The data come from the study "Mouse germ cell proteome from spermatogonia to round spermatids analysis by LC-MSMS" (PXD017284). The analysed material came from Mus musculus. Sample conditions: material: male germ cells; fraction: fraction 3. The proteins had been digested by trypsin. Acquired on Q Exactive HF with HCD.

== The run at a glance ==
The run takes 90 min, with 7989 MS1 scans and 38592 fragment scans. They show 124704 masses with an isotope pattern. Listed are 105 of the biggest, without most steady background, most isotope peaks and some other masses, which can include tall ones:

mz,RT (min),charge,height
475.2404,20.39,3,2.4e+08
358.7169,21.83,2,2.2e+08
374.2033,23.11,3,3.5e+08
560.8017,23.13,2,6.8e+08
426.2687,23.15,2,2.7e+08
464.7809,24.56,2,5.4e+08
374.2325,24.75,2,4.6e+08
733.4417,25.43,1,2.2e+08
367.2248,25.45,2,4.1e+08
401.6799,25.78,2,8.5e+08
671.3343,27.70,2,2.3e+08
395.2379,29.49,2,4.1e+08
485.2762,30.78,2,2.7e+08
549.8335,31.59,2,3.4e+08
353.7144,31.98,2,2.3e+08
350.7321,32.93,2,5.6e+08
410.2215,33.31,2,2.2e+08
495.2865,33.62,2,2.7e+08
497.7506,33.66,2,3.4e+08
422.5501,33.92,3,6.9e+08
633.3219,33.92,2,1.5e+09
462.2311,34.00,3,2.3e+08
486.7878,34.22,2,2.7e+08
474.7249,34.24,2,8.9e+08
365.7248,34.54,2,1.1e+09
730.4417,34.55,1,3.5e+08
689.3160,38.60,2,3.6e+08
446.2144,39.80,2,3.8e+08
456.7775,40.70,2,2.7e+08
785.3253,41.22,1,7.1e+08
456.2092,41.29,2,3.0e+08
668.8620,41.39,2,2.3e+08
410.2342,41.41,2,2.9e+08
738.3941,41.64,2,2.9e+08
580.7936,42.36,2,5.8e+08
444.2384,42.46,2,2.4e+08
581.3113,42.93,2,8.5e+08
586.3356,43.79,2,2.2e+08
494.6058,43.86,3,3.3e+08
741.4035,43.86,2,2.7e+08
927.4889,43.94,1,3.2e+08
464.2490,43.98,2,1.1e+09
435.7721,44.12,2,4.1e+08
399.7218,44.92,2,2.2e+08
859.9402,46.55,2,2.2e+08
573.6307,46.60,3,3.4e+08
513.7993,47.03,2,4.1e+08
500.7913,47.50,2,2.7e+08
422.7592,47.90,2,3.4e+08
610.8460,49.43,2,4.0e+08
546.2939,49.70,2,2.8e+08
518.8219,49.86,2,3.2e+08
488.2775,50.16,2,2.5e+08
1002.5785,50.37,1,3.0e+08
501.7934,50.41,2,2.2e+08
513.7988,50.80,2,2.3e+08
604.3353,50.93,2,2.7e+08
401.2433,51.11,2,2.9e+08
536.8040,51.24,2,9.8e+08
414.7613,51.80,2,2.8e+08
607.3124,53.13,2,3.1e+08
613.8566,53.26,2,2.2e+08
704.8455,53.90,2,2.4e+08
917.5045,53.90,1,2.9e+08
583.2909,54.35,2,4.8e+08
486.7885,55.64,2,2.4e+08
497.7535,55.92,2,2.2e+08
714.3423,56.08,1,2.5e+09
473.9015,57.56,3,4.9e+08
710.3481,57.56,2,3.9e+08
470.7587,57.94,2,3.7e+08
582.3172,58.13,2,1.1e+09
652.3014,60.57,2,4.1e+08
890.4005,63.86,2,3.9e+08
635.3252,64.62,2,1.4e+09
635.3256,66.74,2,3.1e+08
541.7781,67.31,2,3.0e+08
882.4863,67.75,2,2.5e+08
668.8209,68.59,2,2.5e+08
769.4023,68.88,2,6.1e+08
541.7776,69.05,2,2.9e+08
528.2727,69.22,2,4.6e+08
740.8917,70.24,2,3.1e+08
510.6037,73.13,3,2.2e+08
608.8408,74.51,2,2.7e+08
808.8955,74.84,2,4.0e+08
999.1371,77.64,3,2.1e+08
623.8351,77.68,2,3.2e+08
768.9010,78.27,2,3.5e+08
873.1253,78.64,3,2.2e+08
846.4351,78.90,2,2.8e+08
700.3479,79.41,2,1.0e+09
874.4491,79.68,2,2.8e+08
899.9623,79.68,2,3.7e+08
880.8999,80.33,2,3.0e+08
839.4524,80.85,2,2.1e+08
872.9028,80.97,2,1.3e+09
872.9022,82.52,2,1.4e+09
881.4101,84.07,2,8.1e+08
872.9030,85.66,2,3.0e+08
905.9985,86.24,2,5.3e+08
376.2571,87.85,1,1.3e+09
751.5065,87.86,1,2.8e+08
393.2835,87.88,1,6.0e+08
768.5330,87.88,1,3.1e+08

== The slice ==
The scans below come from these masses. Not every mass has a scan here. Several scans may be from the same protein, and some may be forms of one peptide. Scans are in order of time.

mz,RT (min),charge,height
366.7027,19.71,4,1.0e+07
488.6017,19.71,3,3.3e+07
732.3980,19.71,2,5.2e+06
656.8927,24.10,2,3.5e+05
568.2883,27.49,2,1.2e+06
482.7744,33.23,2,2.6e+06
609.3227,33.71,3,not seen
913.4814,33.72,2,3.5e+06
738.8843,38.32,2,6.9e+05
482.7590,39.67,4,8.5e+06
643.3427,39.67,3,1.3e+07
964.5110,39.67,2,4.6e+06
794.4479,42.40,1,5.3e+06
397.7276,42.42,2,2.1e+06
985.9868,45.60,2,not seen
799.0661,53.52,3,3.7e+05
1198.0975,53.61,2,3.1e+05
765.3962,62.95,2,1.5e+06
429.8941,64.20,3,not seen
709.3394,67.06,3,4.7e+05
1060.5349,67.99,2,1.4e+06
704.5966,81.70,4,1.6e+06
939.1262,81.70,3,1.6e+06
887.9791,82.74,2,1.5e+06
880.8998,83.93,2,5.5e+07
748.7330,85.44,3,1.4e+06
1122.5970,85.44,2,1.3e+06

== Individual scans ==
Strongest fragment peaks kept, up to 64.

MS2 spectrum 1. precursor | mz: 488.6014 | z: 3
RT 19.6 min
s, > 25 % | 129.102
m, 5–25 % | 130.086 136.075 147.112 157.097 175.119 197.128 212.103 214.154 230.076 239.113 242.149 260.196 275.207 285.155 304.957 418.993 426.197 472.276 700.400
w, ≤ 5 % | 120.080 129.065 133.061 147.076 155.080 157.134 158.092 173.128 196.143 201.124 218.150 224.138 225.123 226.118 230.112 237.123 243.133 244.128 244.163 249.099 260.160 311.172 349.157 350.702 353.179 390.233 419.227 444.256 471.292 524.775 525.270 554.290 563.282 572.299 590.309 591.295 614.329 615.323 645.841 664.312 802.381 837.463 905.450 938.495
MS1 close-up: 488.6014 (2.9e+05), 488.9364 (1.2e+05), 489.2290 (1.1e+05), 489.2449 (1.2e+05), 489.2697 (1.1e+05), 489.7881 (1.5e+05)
Fragment matches: y(1) +K at 147.112, y(2) +K at 275.207, y(3) +D at 390.233, y(6) +PNV at 700.400, y(6)^2 at 350.702, y(7) +H at 837.463, y(7)^2 at 419.227, y(8) +T at 938.495, b(2) +GV at 157.097, b(3) +Q at 285.155, y(1)-NH3 at 130.086, y(4)-H2O at 471.292, y(4)-NH3 at 472.276, y(9)-H2O^2 at 524.775, y(9)-NH3^2 at 525.270, y(11)-NH3^2 at 645.841, a(2) at 129.102, int(PN) at 212.103, int(QL-CO) at 214.154, int(QT) at 230.112, int(TH) at 239.113, int(QL) at 242.149, int(DK) at 244.128, int(PNV) at 311.172, int(PNVD) at 426.197, int(PNVDK) at 554.290
Likeliest peptide: GVQLQTHPNVDKK, very high
Source protein: Coatomer subunit delta (Arcn1, Q5XJY5)

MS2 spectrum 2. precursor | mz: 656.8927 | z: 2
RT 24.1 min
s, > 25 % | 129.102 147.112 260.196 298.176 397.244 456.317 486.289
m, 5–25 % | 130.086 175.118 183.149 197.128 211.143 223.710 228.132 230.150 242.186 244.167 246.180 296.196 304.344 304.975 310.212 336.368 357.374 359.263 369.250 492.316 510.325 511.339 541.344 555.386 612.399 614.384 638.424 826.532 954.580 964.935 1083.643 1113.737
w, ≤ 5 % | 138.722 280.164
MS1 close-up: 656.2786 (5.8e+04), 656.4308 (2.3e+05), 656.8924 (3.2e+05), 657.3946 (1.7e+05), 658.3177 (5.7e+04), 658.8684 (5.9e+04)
Fragment matches: y(1) +K at 147.112, y(2) +L at 260.196, y(4) +PE at 486.289, y(5) +K at 614.384, y(7) +VL at 826.532, y(9) +GA at 954.580, y(10) +E at 1083.643, b(2) +TK at 230.150, y(1)-H2O at 129.102, y(1)-NH3 at 130.086, y(2)-H2O at 242.186, int(GAV) at 228.132
Likeliest peptide: TKEGAVLKPELK, very high
Source protein: Proteasome adapter and scaffold protein ECM29 (Ecpas, Q6PDI5)

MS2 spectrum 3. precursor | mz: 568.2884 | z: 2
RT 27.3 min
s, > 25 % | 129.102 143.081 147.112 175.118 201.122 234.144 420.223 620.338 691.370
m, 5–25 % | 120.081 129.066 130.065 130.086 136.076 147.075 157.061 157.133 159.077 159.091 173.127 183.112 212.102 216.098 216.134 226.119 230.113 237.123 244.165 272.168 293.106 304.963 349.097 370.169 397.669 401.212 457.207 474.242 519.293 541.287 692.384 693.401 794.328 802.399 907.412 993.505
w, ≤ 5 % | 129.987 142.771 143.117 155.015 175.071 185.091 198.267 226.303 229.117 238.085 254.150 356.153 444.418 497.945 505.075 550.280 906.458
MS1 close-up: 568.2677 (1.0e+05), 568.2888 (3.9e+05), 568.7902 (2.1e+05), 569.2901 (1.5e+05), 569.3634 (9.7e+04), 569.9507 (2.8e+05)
Fragment matches: y(1) +K at 147.112, y(2) +S at 234.144, y(3) +W at 420.223, y(4) +V at 519.293, y(5) +T at 620.338, y(6) +A at 691.370, y(8) +SQ at 906.458, y(9) +S at 993.505, b(2) +AA at 143.081, b(3) +S at 230.113, y(1)-H2O at 129.102, y(1)-NH3 at 130.086, y(2)-H2O at 216.134, y(7)-NH3 at 802.399, y(7)-H2O^2 at 401.212, b(3)-H2O at 212.102, int(SS-CO) at 147.075, int(SS-H2O) at 157.061, int(AS) at 159.077, int(TV-CO) at 173.127, int(SS) at 175.071, int(TV-H2O) at 183.112, int(TV) at 201.122, int(SQ) at 216.098, imm(W) at 159.091
Likeliest peptide: AASSQATVWSK, very high
Source protein: Protein FAM83D (Fam83d, Q9D7I8)

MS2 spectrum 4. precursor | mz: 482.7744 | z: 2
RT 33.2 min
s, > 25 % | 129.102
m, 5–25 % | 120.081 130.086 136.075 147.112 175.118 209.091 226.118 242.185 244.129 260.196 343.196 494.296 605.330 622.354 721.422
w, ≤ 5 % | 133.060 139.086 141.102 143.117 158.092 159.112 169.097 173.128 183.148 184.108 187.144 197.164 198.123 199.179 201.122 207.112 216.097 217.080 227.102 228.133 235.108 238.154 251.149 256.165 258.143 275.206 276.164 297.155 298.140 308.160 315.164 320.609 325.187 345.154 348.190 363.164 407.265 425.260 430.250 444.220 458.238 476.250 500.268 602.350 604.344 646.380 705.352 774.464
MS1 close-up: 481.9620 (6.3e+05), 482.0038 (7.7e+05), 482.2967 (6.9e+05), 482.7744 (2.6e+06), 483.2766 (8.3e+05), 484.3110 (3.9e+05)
Fragment matches: y(1) +K at 147.112, y(2) +L at 260.196, y(3) +F at 407.265, y(4) +S at 494.296, y(5) +Q at 622.354, y(6) +V at 721.422, y(7)^2 +K at 425.260, b(2) +DK at 244.129, b(3) +V at 343.196, b(6) +QSF at 705.352, y(1)-H2O at 129.102, y(1)-NH3 at 130.086, y(2)-H2O at 242.185, y(5)-H2O at 604.344, y(5)-NH3 at 605.330, b(2)-H2O at 226.118, b(2)-NH3 at 227.102, b(3)-H2O at 325.187, int(SF-CO) at 207.112, int(QS) at 216.097, int(VQ) at 228.133, int(SF) at 235.108, int(VQS-H2O) at 297.155, int(VQS) at 315.164, int(QSF-H2O) at 345.154, int(SFL) at 348.190, int(QSF) at 363.164, int(QSFL) at 476.250, imm(F) at 120.081
Likeliest peptide: DKVQSFLK, very high
Source protein: DNA primase large subunit (Prim2, P33610)

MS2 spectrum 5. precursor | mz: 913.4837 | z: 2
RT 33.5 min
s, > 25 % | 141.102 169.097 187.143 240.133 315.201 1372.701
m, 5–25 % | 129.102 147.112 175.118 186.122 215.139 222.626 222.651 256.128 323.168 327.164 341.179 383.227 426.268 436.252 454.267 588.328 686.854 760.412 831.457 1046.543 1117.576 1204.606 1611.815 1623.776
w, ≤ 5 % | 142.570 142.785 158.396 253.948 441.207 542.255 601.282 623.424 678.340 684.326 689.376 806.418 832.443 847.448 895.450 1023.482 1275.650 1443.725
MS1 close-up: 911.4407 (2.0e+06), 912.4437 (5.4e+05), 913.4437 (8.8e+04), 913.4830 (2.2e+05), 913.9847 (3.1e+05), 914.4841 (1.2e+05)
Fragment matches: y(1) +K at 147.112, y(3) +PA at 315.201, y(6) +TTA at 588.328, y(7) +T at 689.376, y(8) +A at 760.412, y(9) +A at 831.457, y(11) +NT at 1046.543, y(12) +A at 1117.576, y(13) +S at 1204.606, y(14) +A at 1275.650, y(15) +P at 1372.701, y(15)^2 at 686.854, y(16) +A at 1443.725, y(18) +PA at 1611.815, y(18)^2 at 806.418, b(2) +TL at 215.139, b(4) +PA at 383.227, b(5) +A at 454.267, y(1)-H2O at 129.102, y(15)-NH3^2 at 678.340, b(5)-H2O at 436.252, a(2) at 187.143, a(5) at 426.268, int(PA-CO) at 141.102, int(PA) at 169.097, int(PAA) at 240.133, int(PAS) at 256.128, int(APAS) at 327.164, int(TAPA) at 341.179, int(PASAN) at 441.207, int(PASANT) at 542.255
Likeliest peptide: TLPAAPASANTAATTTAPAK, very high
Source protein: Phosphatase and actin regulator 4 (Phactr4, Q501J7)

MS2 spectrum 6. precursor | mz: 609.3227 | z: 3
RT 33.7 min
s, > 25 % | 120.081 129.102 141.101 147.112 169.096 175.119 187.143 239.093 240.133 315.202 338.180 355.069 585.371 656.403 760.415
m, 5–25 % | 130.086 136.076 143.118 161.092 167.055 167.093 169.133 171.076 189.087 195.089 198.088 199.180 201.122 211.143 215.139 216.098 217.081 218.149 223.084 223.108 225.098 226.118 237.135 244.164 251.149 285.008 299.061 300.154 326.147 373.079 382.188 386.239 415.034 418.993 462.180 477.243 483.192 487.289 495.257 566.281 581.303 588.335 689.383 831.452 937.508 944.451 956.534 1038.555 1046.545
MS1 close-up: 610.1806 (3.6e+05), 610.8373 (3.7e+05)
The same neutral mass as scan 5, in a different charge state and at about the same time. The peaks in common include scan 5's b(2), y(1), y(3), y(6), y(7), y(8), y(9) and y(11).
Fragment matches: y(1) +K at 147.112, y(2) +A at 218.149, y(3) +P at 315.202, y(4) +A at 386.239, y(5) +T at 487.289, y(6) +T at 588.335, y(7) +T at 689.383, y(8) +A at 760.415, y(9) +A at 831.452, y(11) +NT at 1046.545, b(2) +TL at 215.139, y(1)-H2O at 129.102, y(1)-NH3 at 130.086, y(2)-NH3 at 201.122, a(2) at 187.143, int(PAA) at 240.133, int(PAAPAS) at 495.257
Likeliest peptide: TLPAAPASANTAATTTAPAK, very high
Source protein: Phosphatase and actin regulator 4 (Phactr4, Q501J7)

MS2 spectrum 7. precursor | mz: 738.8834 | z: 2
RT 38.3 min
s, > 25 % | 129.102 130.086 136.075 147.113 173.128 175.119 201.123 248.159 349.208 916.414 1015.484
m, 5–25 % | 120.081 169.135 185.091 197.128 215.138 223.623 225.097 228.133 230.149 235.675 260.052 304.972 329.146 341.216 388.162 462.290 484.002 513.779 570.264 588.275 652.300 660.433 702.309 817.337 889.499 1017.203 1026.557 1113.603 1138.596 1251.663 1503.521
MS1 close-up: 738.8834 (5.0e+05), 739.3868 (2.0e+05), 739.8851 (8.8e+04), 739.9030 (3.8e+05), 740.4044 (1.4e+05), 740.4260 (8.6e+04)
Fragment matches: y(1) +K at 147.113, y(2) +T at 248.159, y(3) +T at 349.208, y(4) +L at 462.290, y(6) +VV at 660.433, y(8) +ND at 889.499, y(9) +H at 1026.557, y(9)^2 at 513.779, y(10) +S at 1113.603, b(2) +SL at 201.123, b(5) +YSH at 588.275, b(6) +N at 702.309, b(7) +D at 817.337, b(8) +V at 916.414, b(9) +V at 1015.484, y(1)-H2O at 129.102, y(1)-NH3 at 130.086, y(2)-H2O at 230.149, b(5)-H2O at 570.264, a(2) at 173.128, int(LT-H2O) at 197.128, int(LT) at 215.138, int(SH) at 225.097, int(NDV) at 329.146, int(YSH) at 388.162, imm(Y) at 136.075
Likeliest peptide: SLYSHNDVVLTTK, very high
Source protein: DDB1- and CUL4-associated factor 10 (Dcaf10, A2AKB9)

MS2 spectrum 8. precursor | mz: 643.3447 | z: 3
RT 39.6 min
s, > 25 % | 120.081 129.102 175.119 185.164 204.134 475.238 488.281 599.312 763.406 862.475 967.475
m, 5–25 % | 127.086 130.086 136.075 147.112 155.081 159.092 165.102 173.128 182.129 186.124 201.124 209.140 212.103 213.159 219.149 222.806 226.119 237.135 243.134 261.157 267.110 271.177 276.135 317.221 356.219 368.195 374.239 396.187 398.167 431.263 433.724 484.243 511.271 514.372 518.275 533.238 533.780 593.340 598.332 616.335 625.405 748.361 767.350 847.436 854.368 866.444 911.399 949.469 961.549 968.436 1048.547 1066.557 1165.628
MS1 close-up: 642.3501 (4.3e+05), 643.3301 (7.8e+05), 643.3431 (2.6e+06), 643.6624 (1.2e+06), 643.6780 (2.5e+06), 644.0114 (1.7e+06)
Fragment matches: y(1) +K at 147.112, y(2) +G at 204.134, y(3) +L at 317.221, y(4) +G at 374.239, y(5) +G at 431.263, y(6) +G at 488.281, y(7) +Q at 616.335, y(8) +F at 763.406, y(9) +V at 862.475, y(10) +V at 961.549, b(5) at 593.340, b(8) +SGE at 866.444, b(8)^2 at 433.724, b(9) +T at 967.475, b(9)^2 at 484.243, b(10) +V at 1066.557, b(10)^2 at 533.780, b(11) +V at 1165.628, y(1)-H2O at 129.102, y(1)-NH3 at 130.086, y(2)-H2O at 186.124, y(7)-NH3 at 599.312, b(9)-H2O at 949.469, b(9)-H2O^2 at 475.238, b(10)-H2O at 1048.547, int(TV-CO) at 173.128, int(TV) at 201.124, int(HE) at 267.110, int(FQ) at 276.135, imm(F) at 120.081
Likeliest peptide: VKHEVSGETVVFQGGGLGK, very high
Source protein: Proteasome adapter and scaffold protein ECM29 (Ecpas, Q6PDI5)

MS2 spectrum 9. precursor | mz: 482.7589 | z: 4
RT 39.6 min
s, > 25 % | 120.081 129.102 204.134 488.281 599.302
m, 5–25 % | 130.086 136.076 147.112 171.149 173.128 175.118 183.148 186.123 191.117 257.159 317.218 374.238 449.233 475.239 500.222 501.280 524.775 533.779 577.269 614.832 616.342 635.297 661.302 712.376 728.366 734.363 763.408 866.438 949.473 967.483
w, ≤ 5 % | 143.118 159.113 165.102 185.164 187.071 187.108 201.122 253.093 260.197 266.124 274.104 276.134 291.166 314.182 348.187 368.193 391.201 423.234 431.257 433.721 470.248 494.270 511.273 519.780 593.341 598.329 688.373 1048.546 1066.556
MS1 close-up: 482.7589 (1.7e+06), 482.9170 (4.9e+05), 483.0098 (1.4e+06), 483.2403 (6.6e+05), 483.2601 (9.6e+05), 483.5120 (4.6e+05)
The same neutral mass as scan 8, in a different charge state and at about the same time. Recurring here: scan 8's y(1), y(2), y(3), y(4), y(5), y(6), y(7) and y(8).
Fragment matches: y(1) +K at 147.112, y(2) +G at 204.134, y(3) +L at 317.218, y(3)^2 at 159.113, y(4) +G at 374.238, y(5) +G at 431.257, y(6) +G at 488.281, y(7) +Q at 616.342, y(8) +F at 763.408, b(4) at 494.270, b(5) +V at 593.341, b(8) +SGE at 866.438, b(8)^2 at 433.721, b(9) +T at 967.483, b(10) +V at 1066.556, b(10)^2 at 533.779, y(1)-H2O at 129.102, y(1)-NH3 at 130.086, y(2)-H2O at 186.123, y(2)-NH3 at 187.108, b(9)-H2O at 949.473, b(9)-H2O^2 at 475.239, b(10)-H2O at 1048.546, b(10)-H2O^2 at 524.775, int(TV-CO) at 173.128, int(GE) at 187.071, int(TV) at 201.122, int(SGE) at 274.104, int(FQ) at 276.134, imm(F) at 120.081
Likeliest peptide: VKHEVSGETVVFQGGGLGK, very high
Source protein: Proteasome adapter and scaffold protein ECM29 (Ecpas, Q6PDI5)
Likely also present: HQSFVLVGETGSGK [z=3] - b(2) at 266.124, y(3) at 291.166, y(4) at 348.187, y(5) at 449.233, b(4) at 500.222, y(7) at 635.297, b(6) at 712.376, y(8) at 734.363

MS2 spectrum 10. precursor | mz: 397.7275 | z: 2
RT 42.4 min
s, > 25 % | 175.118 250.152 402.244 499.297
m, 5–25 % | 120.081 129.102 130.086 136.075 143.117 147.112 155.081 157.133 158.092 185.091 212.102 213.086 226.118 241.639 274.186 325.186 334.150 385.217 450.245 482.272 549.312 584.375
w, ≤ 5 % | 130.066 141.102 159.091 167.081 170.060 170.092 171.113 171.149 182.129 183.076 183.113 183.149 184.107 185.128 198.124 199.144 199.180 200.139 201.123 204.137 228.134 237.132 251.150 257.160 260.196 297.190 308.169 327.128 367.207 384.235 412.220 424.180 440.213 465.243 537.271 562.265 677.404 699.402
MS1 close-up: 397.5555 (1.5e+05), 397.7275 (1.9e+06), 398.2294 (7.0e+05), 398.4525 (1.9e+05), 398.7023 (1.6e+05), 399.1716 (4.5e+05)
Fragment matches: y(1) +R at 175.118, y(2) +V at 274.186, y(3) +Q at 402.244, y(4) +P at 499.297, y(4)^2 at 250.152, b(2) +[Gln->pyro-Glu]-QA at 183.076, y(1)-NH3 at 158.092, y(2)-NH3 at 257.160, y(3)-H2O at 384.235, y(3)-NH3 at 385.217, y(4)-NH3 at 482.272, y(4)-NH3^2 at 241.639, a(2) at 155.081, int(AL-CO) at 157.133, int(AL) at 185.128, int(PQ-CO) at 198.124, int(QV-CO) at 200.139, int(PQ) at 226.118, int(QV) at 228.134, int(PQV) at 325.186
Likeliest peptide: [Gln->pyro-Glu]-QALPQVR, very high
Source protein: Copine-1 (Cpne1, Q8C166)

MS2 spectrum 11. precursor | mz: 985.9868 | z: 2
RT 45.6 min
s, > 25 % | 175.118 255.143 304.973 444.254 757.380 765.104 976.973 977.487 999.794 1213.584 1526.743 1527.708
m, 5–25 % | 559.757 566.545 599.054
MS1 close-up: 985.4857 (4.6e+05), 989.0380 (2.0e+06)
Fragment matches: y(1) +R at 175.118, y(10) at 1213.584, b(4) at 444.254, b(7) +PSE at 757.380, y(2)-NH3 at 255.143, parent-NH3^2 at 976.973
Likeliest peptide: LSSRPSEPETNLNSWPR as its M+1 isotope, low
Source protein: Phosphatase and actin regulator 4 (Phactr4, Q501J7), if the peptide is right

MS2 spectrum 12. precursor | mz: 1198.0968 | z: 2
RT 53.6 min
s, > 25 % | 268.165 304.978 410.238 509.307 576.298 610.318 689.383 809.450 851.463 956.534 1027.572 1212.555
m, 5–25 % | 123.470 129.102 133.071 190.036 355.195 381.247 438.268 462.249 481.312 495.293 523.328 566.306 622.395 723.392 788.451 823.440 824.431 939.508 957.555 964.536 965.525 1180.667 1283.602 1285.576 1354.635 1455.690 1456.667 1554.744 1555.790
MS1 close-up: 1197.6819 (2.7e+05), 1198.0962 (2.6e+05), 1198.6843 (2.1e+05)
Fragment matches: y(8) at 809.450, y(12) at 1212.555, y(13) +A at 1283.602, y(14) +A at 1354.635, y(15) +T at 1455.690, y(16) +V at 1554.744, b(4) at 355.195, y(1)-H2O at 129.102, b(9)-H2O at 823.440
Likeliest peptide: SPGLSQATVVTAAGDAC[Carbamidomethyl]PPQGVSPK, high
Source protein: TBC1 domain family member 10A (Tbc1d10a, P58802)

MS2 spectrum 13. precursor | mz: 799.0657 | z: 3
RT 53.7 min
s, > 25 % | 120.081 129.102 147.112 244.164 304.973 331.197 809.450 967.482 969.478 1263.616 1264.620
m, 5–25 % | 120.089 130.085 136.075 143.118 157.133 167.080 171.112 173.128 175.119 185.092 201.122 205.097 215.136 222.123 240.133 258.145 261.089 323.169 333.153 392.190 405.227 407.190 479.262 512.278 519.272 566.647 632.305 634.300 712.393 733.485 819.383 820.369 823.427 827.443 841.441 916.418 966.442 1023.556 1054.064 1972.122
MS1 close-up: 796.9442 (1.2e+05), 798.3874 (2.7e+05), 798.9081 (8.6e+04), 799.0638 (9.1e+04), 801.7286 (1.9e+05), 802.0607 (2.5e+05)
Fragment matches: y(1) +K at 147.112, y(2) +P at 244.164, y(3) +S at 331.197, y(7) at 712.393, y(8) +P at 809.450, y(8)^2 at 405.227, y(9) +C[Carbamidomethyl] at 969.478, b(2) +SP at 185.092, b(9) at 841.441, y(1)-H2O at 129.102, y(1)-NH3 at 130.085, b(2)-H2O at 167.080, b(9)-H2O at 823.427, b(11)-H2O at 1023.556, int(GLS-H2O) at 240.133, int(GLS) at 258.145, int(PPQ) at 323.169, int(PPQGV) at 479.262
Likeliest peptide: SPGLSQATVVTAAGDAC[Carbamidomethyl]PPQGVSPK, high
Source protein: TBC1 domain family member 10A (Tbc1d10a, P58802)

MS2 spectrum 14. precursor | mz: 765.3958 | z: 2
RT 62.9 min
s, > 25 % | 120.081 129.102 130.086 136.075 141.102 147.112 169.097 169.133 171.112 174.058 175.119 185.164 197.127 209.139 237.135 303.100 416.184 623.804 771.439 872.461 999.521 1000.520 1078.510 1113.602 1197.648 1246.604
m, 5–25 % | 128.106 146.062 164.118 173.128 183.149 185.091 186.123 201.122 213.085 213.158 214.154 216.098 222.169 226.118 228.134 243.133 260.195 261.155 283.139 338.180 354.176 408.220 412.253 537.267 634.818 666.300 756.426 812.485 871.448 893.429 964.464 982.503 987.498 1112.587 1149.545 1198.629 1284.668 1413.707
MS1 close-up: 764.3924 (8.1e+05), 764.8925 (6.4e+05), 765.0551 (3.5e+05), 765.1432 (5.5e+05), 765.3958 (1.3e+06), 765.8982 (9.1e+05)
Fragment matches: y(1) +K at 147.112, y(2) +N at 261.155, y(3) +F at 408.220, y(4) +E at 537.267, y(5) +E at 666.300, y(7) +NL at 893.429, y(8) +A at 964.464, y(9) +N at 1078.510, y(10) +A at 1149.545, y(11) +P at 1246.604, y(11)^2 at 623.804, b(2) +IG at 171.112, y(1)-H2O at 129.102, y(1)-NH3 at 130.086, int(PAN) at 283.139, int(PANA) at 354.176, imm(F) at 120.081
Likeliest peptide: IGLPANANLEEFNK, very high
Source protein: CCA tRNA nucleotidyltransferase 1, mitochondrial (Trnt1, Q8K1J6)

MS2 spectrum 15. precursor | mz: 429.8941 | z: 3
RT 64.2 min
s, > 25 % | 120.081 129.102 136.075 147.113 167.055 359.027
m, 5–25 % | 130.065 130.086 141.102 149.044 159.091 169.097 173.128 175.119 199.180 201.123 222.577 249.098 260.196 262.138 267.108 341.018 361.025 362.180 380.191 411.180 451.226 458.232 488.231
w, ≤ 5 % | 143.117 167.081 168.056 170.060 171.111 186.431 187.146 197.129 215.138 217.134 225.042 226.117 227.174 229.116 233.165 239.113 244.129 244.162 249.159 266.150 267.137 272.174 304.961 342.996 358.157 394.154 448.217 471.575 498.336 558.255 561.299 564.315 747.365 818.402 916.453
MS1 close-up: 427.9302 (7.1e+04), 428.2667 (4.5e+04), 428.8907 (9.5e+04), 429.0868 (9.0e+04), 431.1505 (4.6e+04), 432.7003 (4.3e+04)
Fragment matches: y(1) +K at 147.113, y(2) +D at 262.138, y(3) +W at 448.217, y(4) +I at 561.299, b(2) +HE at 267.108, b(3) +I at 380.191, b(4) +A at 451.226, b(4)^2 at 226.117, b(5) +L at 564.315, y(1)-H2O at 129.102, y(1)-NH3 at 130.086, y(2)-H2O at 244.129, b(2)-H2O at 249.098, b(3)-H2O at 362.180, a(2) at 239.113, imm(Y) at 136.075, imm(W) at 159.091
Likeliest peptide: HEIALYIWDK, very high
Source protein: Beta-1,3-glucosyltransferase (B3glct, Q8BHT6)

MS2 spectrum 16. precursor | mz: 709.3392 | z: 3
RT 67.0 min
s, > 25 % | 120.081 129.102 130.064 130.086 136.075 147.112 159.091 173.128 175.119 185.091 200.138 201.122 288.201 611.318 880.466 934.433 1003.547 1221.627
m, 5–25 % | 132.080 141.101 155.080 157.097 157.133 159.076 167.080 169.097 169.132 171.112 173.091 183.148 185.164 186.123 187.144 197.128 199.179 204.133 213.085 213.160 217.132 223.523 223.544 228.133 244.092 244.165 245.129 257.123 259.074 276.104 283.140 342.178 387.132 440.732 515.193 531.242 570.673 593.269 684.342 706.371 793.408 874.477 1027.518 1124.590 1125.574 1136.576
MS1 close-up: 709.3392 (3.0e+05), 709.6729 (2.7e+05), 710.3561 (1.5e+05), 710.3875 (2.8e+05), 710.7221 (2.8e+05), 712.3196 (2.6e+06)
Fragment matches: y(1) +R at 175.119, y(2) +I at 288.201, y(6) at 684.342, y(8) +PV at 880.466, y(8)^2 at 440.732, y(9) +F at 1027.518, y(10) +P at 1124.590, y(11) +P at 1221.627, y(11)^2 at 611.318, b(2)-CH4SO at 213.085, b(2)-H2O at 259.074, b(3)-H2O at 387.132, b(4)-H2O at 515.193, int(PPF) at 342.178, imm(F) at 120.081, imm(W) at 159.091
Likeliest peptide: EM[Oxidation]QQWSVPPFPVSGHDIR, high
Source protein: CCA tRNA nucleotidyltransferase 1, mitochondrial (Trnt1, Q8K1J6)

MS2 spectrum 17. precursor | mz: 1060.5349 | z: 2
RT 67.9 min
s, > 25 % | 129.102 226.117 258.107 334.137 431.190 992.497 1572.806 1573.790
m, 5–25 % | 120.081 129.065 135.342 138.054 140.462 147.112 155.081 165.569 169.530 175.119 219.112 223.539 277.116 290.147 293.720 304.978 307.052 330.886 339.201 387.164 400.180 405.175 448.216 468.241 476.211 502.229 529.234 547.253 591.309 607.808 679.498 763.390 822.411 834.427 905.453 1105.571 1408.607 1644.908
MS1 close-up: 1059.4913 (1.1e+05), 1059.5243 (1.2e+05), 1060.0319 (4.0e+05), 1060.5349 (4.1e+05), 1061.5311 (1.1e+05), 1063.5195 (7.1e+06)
Fragment matches: y(1) +K at 147.112, y(6) at 591.309, y(8) +TA at 763.390, y(9) +A at 834.427, y(10) +A at 905.453, y(11) +S at 992.497, y(12) +L at 1105.571, y(17) at 1572.806, b(2) +AG at 129.065, b(3) +E at 258.107, b(4) +F at 405.175, b(5) +A at 476.211, b(6) +A at 547.253, y(1)-H2O at 129.102, b(4)-H2O at 387.164, b(6)-H2O at 529.234, a(5) at 448.216, int(PG) at 155.081, int(FA) at 219.112, int(APG) at 226.117, int(EF) at 277.116, int(FAA) at 290.147, int(GEF) at 334.137, int(PGAL) at 339.201, int(PGALE) at 468.241, imm(F) at 120.081
Likeliest peptide: AGEFAAPGALELSAATASASQAK as its M+1 isotope, very high
Source protein: DDB1- and CUL4-associated factor 10 (Dcaf10, A2AKB9)

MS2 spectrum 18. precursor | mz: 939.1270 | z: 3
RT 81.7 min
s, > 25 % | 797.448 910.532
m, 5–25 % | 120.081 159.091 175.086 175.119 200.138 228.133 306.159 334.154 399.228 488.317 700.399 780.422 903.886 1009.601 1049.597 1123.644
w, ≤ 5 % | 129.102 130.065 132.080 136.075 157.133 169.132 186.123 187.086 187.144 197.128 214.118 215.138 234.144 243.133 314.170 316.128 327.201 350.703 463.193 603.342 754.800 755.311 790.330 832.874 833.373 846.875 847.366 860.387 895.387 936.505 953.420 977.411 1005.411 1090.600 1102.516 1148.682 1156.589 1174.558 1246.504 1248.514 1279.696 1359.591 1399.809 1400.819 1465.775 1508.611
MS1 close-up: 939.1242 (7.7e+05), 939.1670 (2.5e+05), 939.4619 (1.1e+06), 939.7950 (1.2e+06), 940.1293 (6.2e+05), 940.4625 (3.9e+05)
Fragment matches: y(1) +R at 175.119, y(4) +VLT at 488.317, y(5) +D at 603.342, y(6) +P at 700.399, y(6)^2 at 350.703, y(7) +P at 797.448, y(7)^2 at 399.228, y(8) +L at 910.532, y(9) +V at 1009.601, y(10) +N at 1123.644, b(2) +FW at 334.154, b(3) +E at 463.193, b(7) at 1005.411, b(9) +KD at 1248.514, b(11) +ME at 1508.611, b(11)^2 at 754.800, b(12)^2 +A at 790.330, b(13)^2 +L at 846.875, b(14)^2 +N at 903.886, b(15)^2 +V at 953.420, y(3)-H2O^2 at 186.123, y(7)-NH3 at 780.422, b(14)-NH3^2 at 895.387, a(2) at 306.159, a(7) at 977.411, int(LT-CO) at 187.144, int(LT-H2O) at 197.128, int(LN-CO) at 200.138, int(NV) at 214.118, int(LT) at 215.138, int(LN) at 228.133, int(EAL) at 314.170, int(WE) at 316.128, int(LNV) at 327.201, imm(F) at 120.081, imm(W) at 159.091
Likeliest peptide: FWEEEFHKDMEALNVLPPDVLTR, very high
Source protein: Cysteine--tRNA ligase, cytoplasmic (Cars1, Q9ER72)

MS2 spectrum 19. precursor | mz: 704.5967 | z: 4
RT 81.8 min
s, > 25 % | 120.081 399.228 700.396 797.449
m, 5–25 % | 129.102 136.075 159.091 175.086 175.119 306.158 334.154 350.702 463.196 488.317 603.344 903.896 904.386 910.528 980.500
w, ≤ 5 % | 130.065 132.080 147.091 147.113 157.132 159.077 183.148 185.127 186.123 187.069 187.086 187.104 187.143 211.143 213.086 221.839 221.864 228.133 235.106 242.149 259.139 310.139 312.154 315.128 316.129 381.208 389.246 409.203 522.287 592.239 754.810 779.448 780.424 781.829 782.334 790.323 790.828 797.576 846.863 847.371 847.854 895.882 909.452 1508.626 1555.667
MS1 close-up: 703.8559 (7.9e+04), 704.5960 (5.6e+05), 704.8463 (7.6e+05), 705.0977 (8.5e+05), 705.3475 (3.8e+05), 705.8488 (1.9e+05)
Same neutral mass as scan 18, at another charge and at about the same time. Recurring here: scan 18's y(1), y(4), y(5), y(6), y(6)^2, y(7), y(7)^2 and y(8).
Fragment matches: y(1) +R at 175.119, y(3) +LT at 389.246, y(4) +V at 488.317, y(5) +D at 603.344, y(6) +P at 700.396, y(6)^2 at 350.702, y(7) +P at 797.449, y(7)^2 at 399.228, y(8) +L at 910.528, b(2) +FW at 334.154, b(3) +E at 463.196, b(4) +E at 592.239, b(11)^2 at 754.810, b(12)^2 +A at 790.323, b(13)^2 +L at 846.863, b(14)^2 +N at 903.896, y(2)-NH3 at 259.139, y(3)-H2O^2 at 186.123, y(7)-NH3 at 780.424, a(2) at 306.158, int(AL-CO) at 157.132, int(LP-CO) at 183.148, int(AL) at 185.127, int(LP) at 211.143, int(PD) at 213.086, int(LN) at 228.133, int(PPD) at 310.139, int(PDV) at 312.154, int(WE) at 316.129, int(PPDVL) at 522.287, imm(F) at 120.081, imm(W) at 159.091
Likeliest peptide: FWEEEFHKDMEALNVLPPDVLTR, very high
Source protein: Cysteine--tRNA ligase, cytoplasmic (Cars1, Q9ER72)

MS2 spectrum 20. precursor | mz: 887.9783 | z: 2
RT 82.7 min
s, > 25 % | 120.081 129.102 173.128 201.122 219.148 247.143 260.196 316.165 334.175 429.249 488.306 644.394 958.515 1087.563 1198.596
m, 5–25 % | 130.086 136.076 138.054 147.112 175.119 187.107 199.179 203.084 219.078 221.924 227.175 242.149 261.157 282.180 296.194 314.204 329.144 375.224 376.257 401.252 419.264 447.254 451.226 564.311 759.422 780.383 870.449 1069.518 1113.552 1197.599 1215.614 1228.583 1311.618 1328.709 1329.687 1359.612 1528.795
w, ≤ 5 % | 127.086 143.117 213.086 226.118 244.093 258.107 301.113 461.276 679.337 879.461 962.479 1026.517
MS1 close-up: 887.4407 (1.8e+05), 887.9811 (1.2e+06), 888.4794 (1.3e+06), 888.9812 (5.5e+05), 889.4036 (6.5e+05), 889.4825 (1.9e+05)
Fragment matches: y(1) +K at 147.112, y(2) +L at 260.196, y(3) +D at 375.224, y(4) +L at 488.306, y(6) +GV at 644.394, y(7) +D at 759.422, y(9) +AQ at 958.515, y(10) +E at 1087.563, y(11) +Q at 1215.614, y(12) +L at 1328.709, b(2) +FV at 247.143, b(3) +S at 334.175, b(4) +L at 447.254, y(1)-H2O at 129.102, y(1)-NH3 at 130.086, y(8)-NH3 at 870.449, y(11)-H2O at 1197.599, y(11)-NH3 at 1198.596, b(3)-H2O at 316.165, b(4)-H2O at 429.249, b(10)-H2O at 1113.552, a(2) at 219.148, a(4) at 419.264, parent-NH3^2 at 879.461, int(SL-CO) at 173.128, int(VS) at 187.107, int(LL-CO) at 199.179, int(SL) at 201.122, int(LL) at 227.175, int(LQ) at 242.149, int(QD) at 244.093, int(QE) at 258.107, int(SLL-H2O) at 296.194, int(QDG) at 301.113, int(SLL) at 314.204, int(QEA) at 329.144, imm(F) at 120.081
Likeliest peptide: FVSLLQEAQDGVLDLK, very high
Source protein: Transcription factor E2F5 (E2f5, Q61502)

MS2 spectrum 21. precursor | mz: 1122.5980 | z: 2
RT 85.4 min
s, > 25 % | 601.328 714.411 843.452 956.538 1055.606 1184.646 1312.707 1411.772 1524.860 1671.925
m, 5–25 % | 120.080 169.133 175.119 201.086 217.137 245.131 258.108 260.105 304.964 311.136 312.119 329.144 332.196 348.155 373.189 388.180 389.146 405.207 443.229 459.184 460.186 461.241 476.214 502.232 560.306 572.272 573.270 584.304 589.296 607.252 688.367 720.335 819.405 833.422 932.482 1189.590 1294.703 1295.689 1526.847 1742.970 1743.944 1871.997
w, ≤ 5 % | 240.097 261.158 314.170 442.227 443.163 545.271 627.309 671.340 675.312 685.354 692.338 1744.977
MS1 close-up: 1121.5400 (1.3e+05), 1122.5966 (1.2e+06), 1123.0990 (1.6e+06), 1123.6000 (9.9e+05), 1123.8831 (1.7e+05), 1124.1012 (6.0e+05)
Fragment matches: y(1) +R at 175.119, y(3) +TE at 405.207, y(5) +PV at 601.328, y(6) +L at 714.411, y(7) +E at 843.452, y(8) +I at 956.538, y(9) +V at 1055.606, y(10) +E at 1184.646, y(11) +Q at 1312.707, y(12) +V at 1411.772, y(13) +L at 1524.860, y(14) +F at 1671.925, y(15) +A at 1742.970, y(16) +E at 1871.997, b(2) +IM at 245.131, b(3) +Q at 373.189, b(4) +E at 502.232, b(5) +A at 573.270, b(6) +F at 720.335, b(7) +L at 833.422, b(8) +V at 932.482, b(10) +QE at 1189.590, y(3)-NH3 at 388.180, y(5)-NH3 at 584.304, y(11)-H2O at 1294.703, y(11)-NH3 at 1295.689, a(2) at 217.137, a(5) at 545.271, a(6) at 692.338, int(EA) at 201.086, int(QE-H2O) at 240.097, int(QE) at 258.108, int(MQ) at 260.105, int(FL) at 261.158, int(QEA-H2O) at 311.136, int(QEA) at 329.144, int(AFL) at 332.196, int(EAF) at 348.155, int(MQE) at 389.146, int(MQEA) at 460.186, int(EAFL) at 461.241, int(QEAF) at 476.214, imm(F) at 120.080
Likeliest peptide: IMQEAFLVQEVIELPVTER, very high
Source protein: TBC1 domain family member 10A (Tbc1d10a, P58802)

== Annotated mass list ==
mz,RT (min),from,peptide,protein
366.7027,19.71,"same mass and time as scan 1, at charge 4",GVQLQTHPNVDKK,Arcn1
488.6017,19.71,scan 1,GVQLQTHPNVDKK,Arcn1
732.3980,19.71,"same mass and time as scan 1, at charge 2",GVQLQTHPNVDKK,Arcn1
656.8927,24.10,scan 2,TKEGAVLKPELK,Ecpas
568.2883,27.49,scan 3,AASSQATVWSK,Fam83d
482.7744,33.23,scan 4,DKVQSFLK,Prim2
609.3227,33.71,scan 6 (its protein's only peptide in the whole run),TLPAAPASANTAATTTAPAK,Phactr4 (rests on one peptide)
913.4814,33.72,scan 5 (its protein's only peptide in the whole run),TLPAAPASANTAATTTAPAK,Phactr4 (rests on one peptide)
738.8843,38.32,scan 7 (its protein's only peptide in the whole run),SLYSHNDVVLTTK,Dcaf10 (rests on one peptide)
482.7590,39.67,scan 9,VKHEVSGETVVFQGGGLGK,Ecpas
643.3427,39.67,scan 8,VKHEVSGETVVFQGGGLGK,Ecpas
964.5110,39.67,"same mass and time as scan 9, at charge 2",VKHEVSGETVVFQGGGLGK,Ecpas
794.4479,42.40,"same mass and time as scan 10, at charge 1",[Gln->pyro-Glu]-QALPQVR,Cpne1
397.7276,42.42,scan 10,[Gln->pyro-Glu]-QALPQVR,Cpne1
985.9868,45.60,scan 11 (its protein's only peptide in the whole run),LSSRPSEPETNLNSWPR as its M+1 isotope (uncertain),"Phactr4, if the peptide is right (rests on one peptide)"
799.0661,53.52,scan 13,SPGLSQATVVTAAGDAC[Carbamidomethyl]PPQGVSPK,Tbc1d10a
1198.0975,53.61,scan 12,SPGLSQATVVTAAGDAC[Carbamidomethyl]PPQGVSPK,Tbc1d10a
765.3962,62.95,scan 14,IGLPANANLEEFNK,Trnt1
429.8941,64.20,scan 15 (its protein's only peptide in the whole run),HEIALYIWDK,B3glct (rests on one peptide)
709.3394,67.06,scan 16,EM[Oxidation]QQWSVPPFPVSGHDIR,Trnt1
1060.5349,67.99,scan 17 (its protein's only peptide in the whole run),AGEFAAPGALELSAATASASQAK as its M+1 isotope,Dcaf10 (rests on one peptide)
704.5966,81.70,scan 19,FWEEEFHKDMEALNVLPPDVLTR,Cars1
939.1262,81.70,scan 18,FWEEEFHKDMEALNVLPPDVLTR,Cars1
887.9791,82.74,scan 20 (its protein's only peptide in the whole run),FVSLLQEAQDGVLDLK,E2f5 (rests on one peptide)
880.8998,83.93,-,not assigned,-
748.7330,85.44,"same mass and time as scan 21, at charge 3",IMQEAFLVQEVIELPVTER,Tbc1d10a
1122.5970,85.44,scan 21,IMQEAFLVQEVIELPVTER,Tbc1d10a

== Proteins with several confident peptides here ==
- Scans 2, 8 and 9: 2 peptides of Proteasome adapter and scaffold protein ECM29 (Ecpas, Q6PDI5). These scans cover residues 309-320 and 1033-1051 of its 1840 residues.
- Scans 7 and 17: 2 peptides of DDB1- and CUL4-associated factor 10 (Dcaf10, A2AKB9). These scans cover residues 72-94 and 530-542 of its 566 residues.
- Scans 12, 13 and 21: 2 peptides of TBC1 domain family member 10A (Tbc1d10a, P58802). These scans cover residues 341-359 and 445-469 of its 500 residues.
- Scans 14 and 16: 2 peptides of CCA tRNA nucleotidyltransferase 1, mitochondrial (Trnt1, Q8K1J6). These scans cover residues 267-280 and 377-394 of its 434 residues.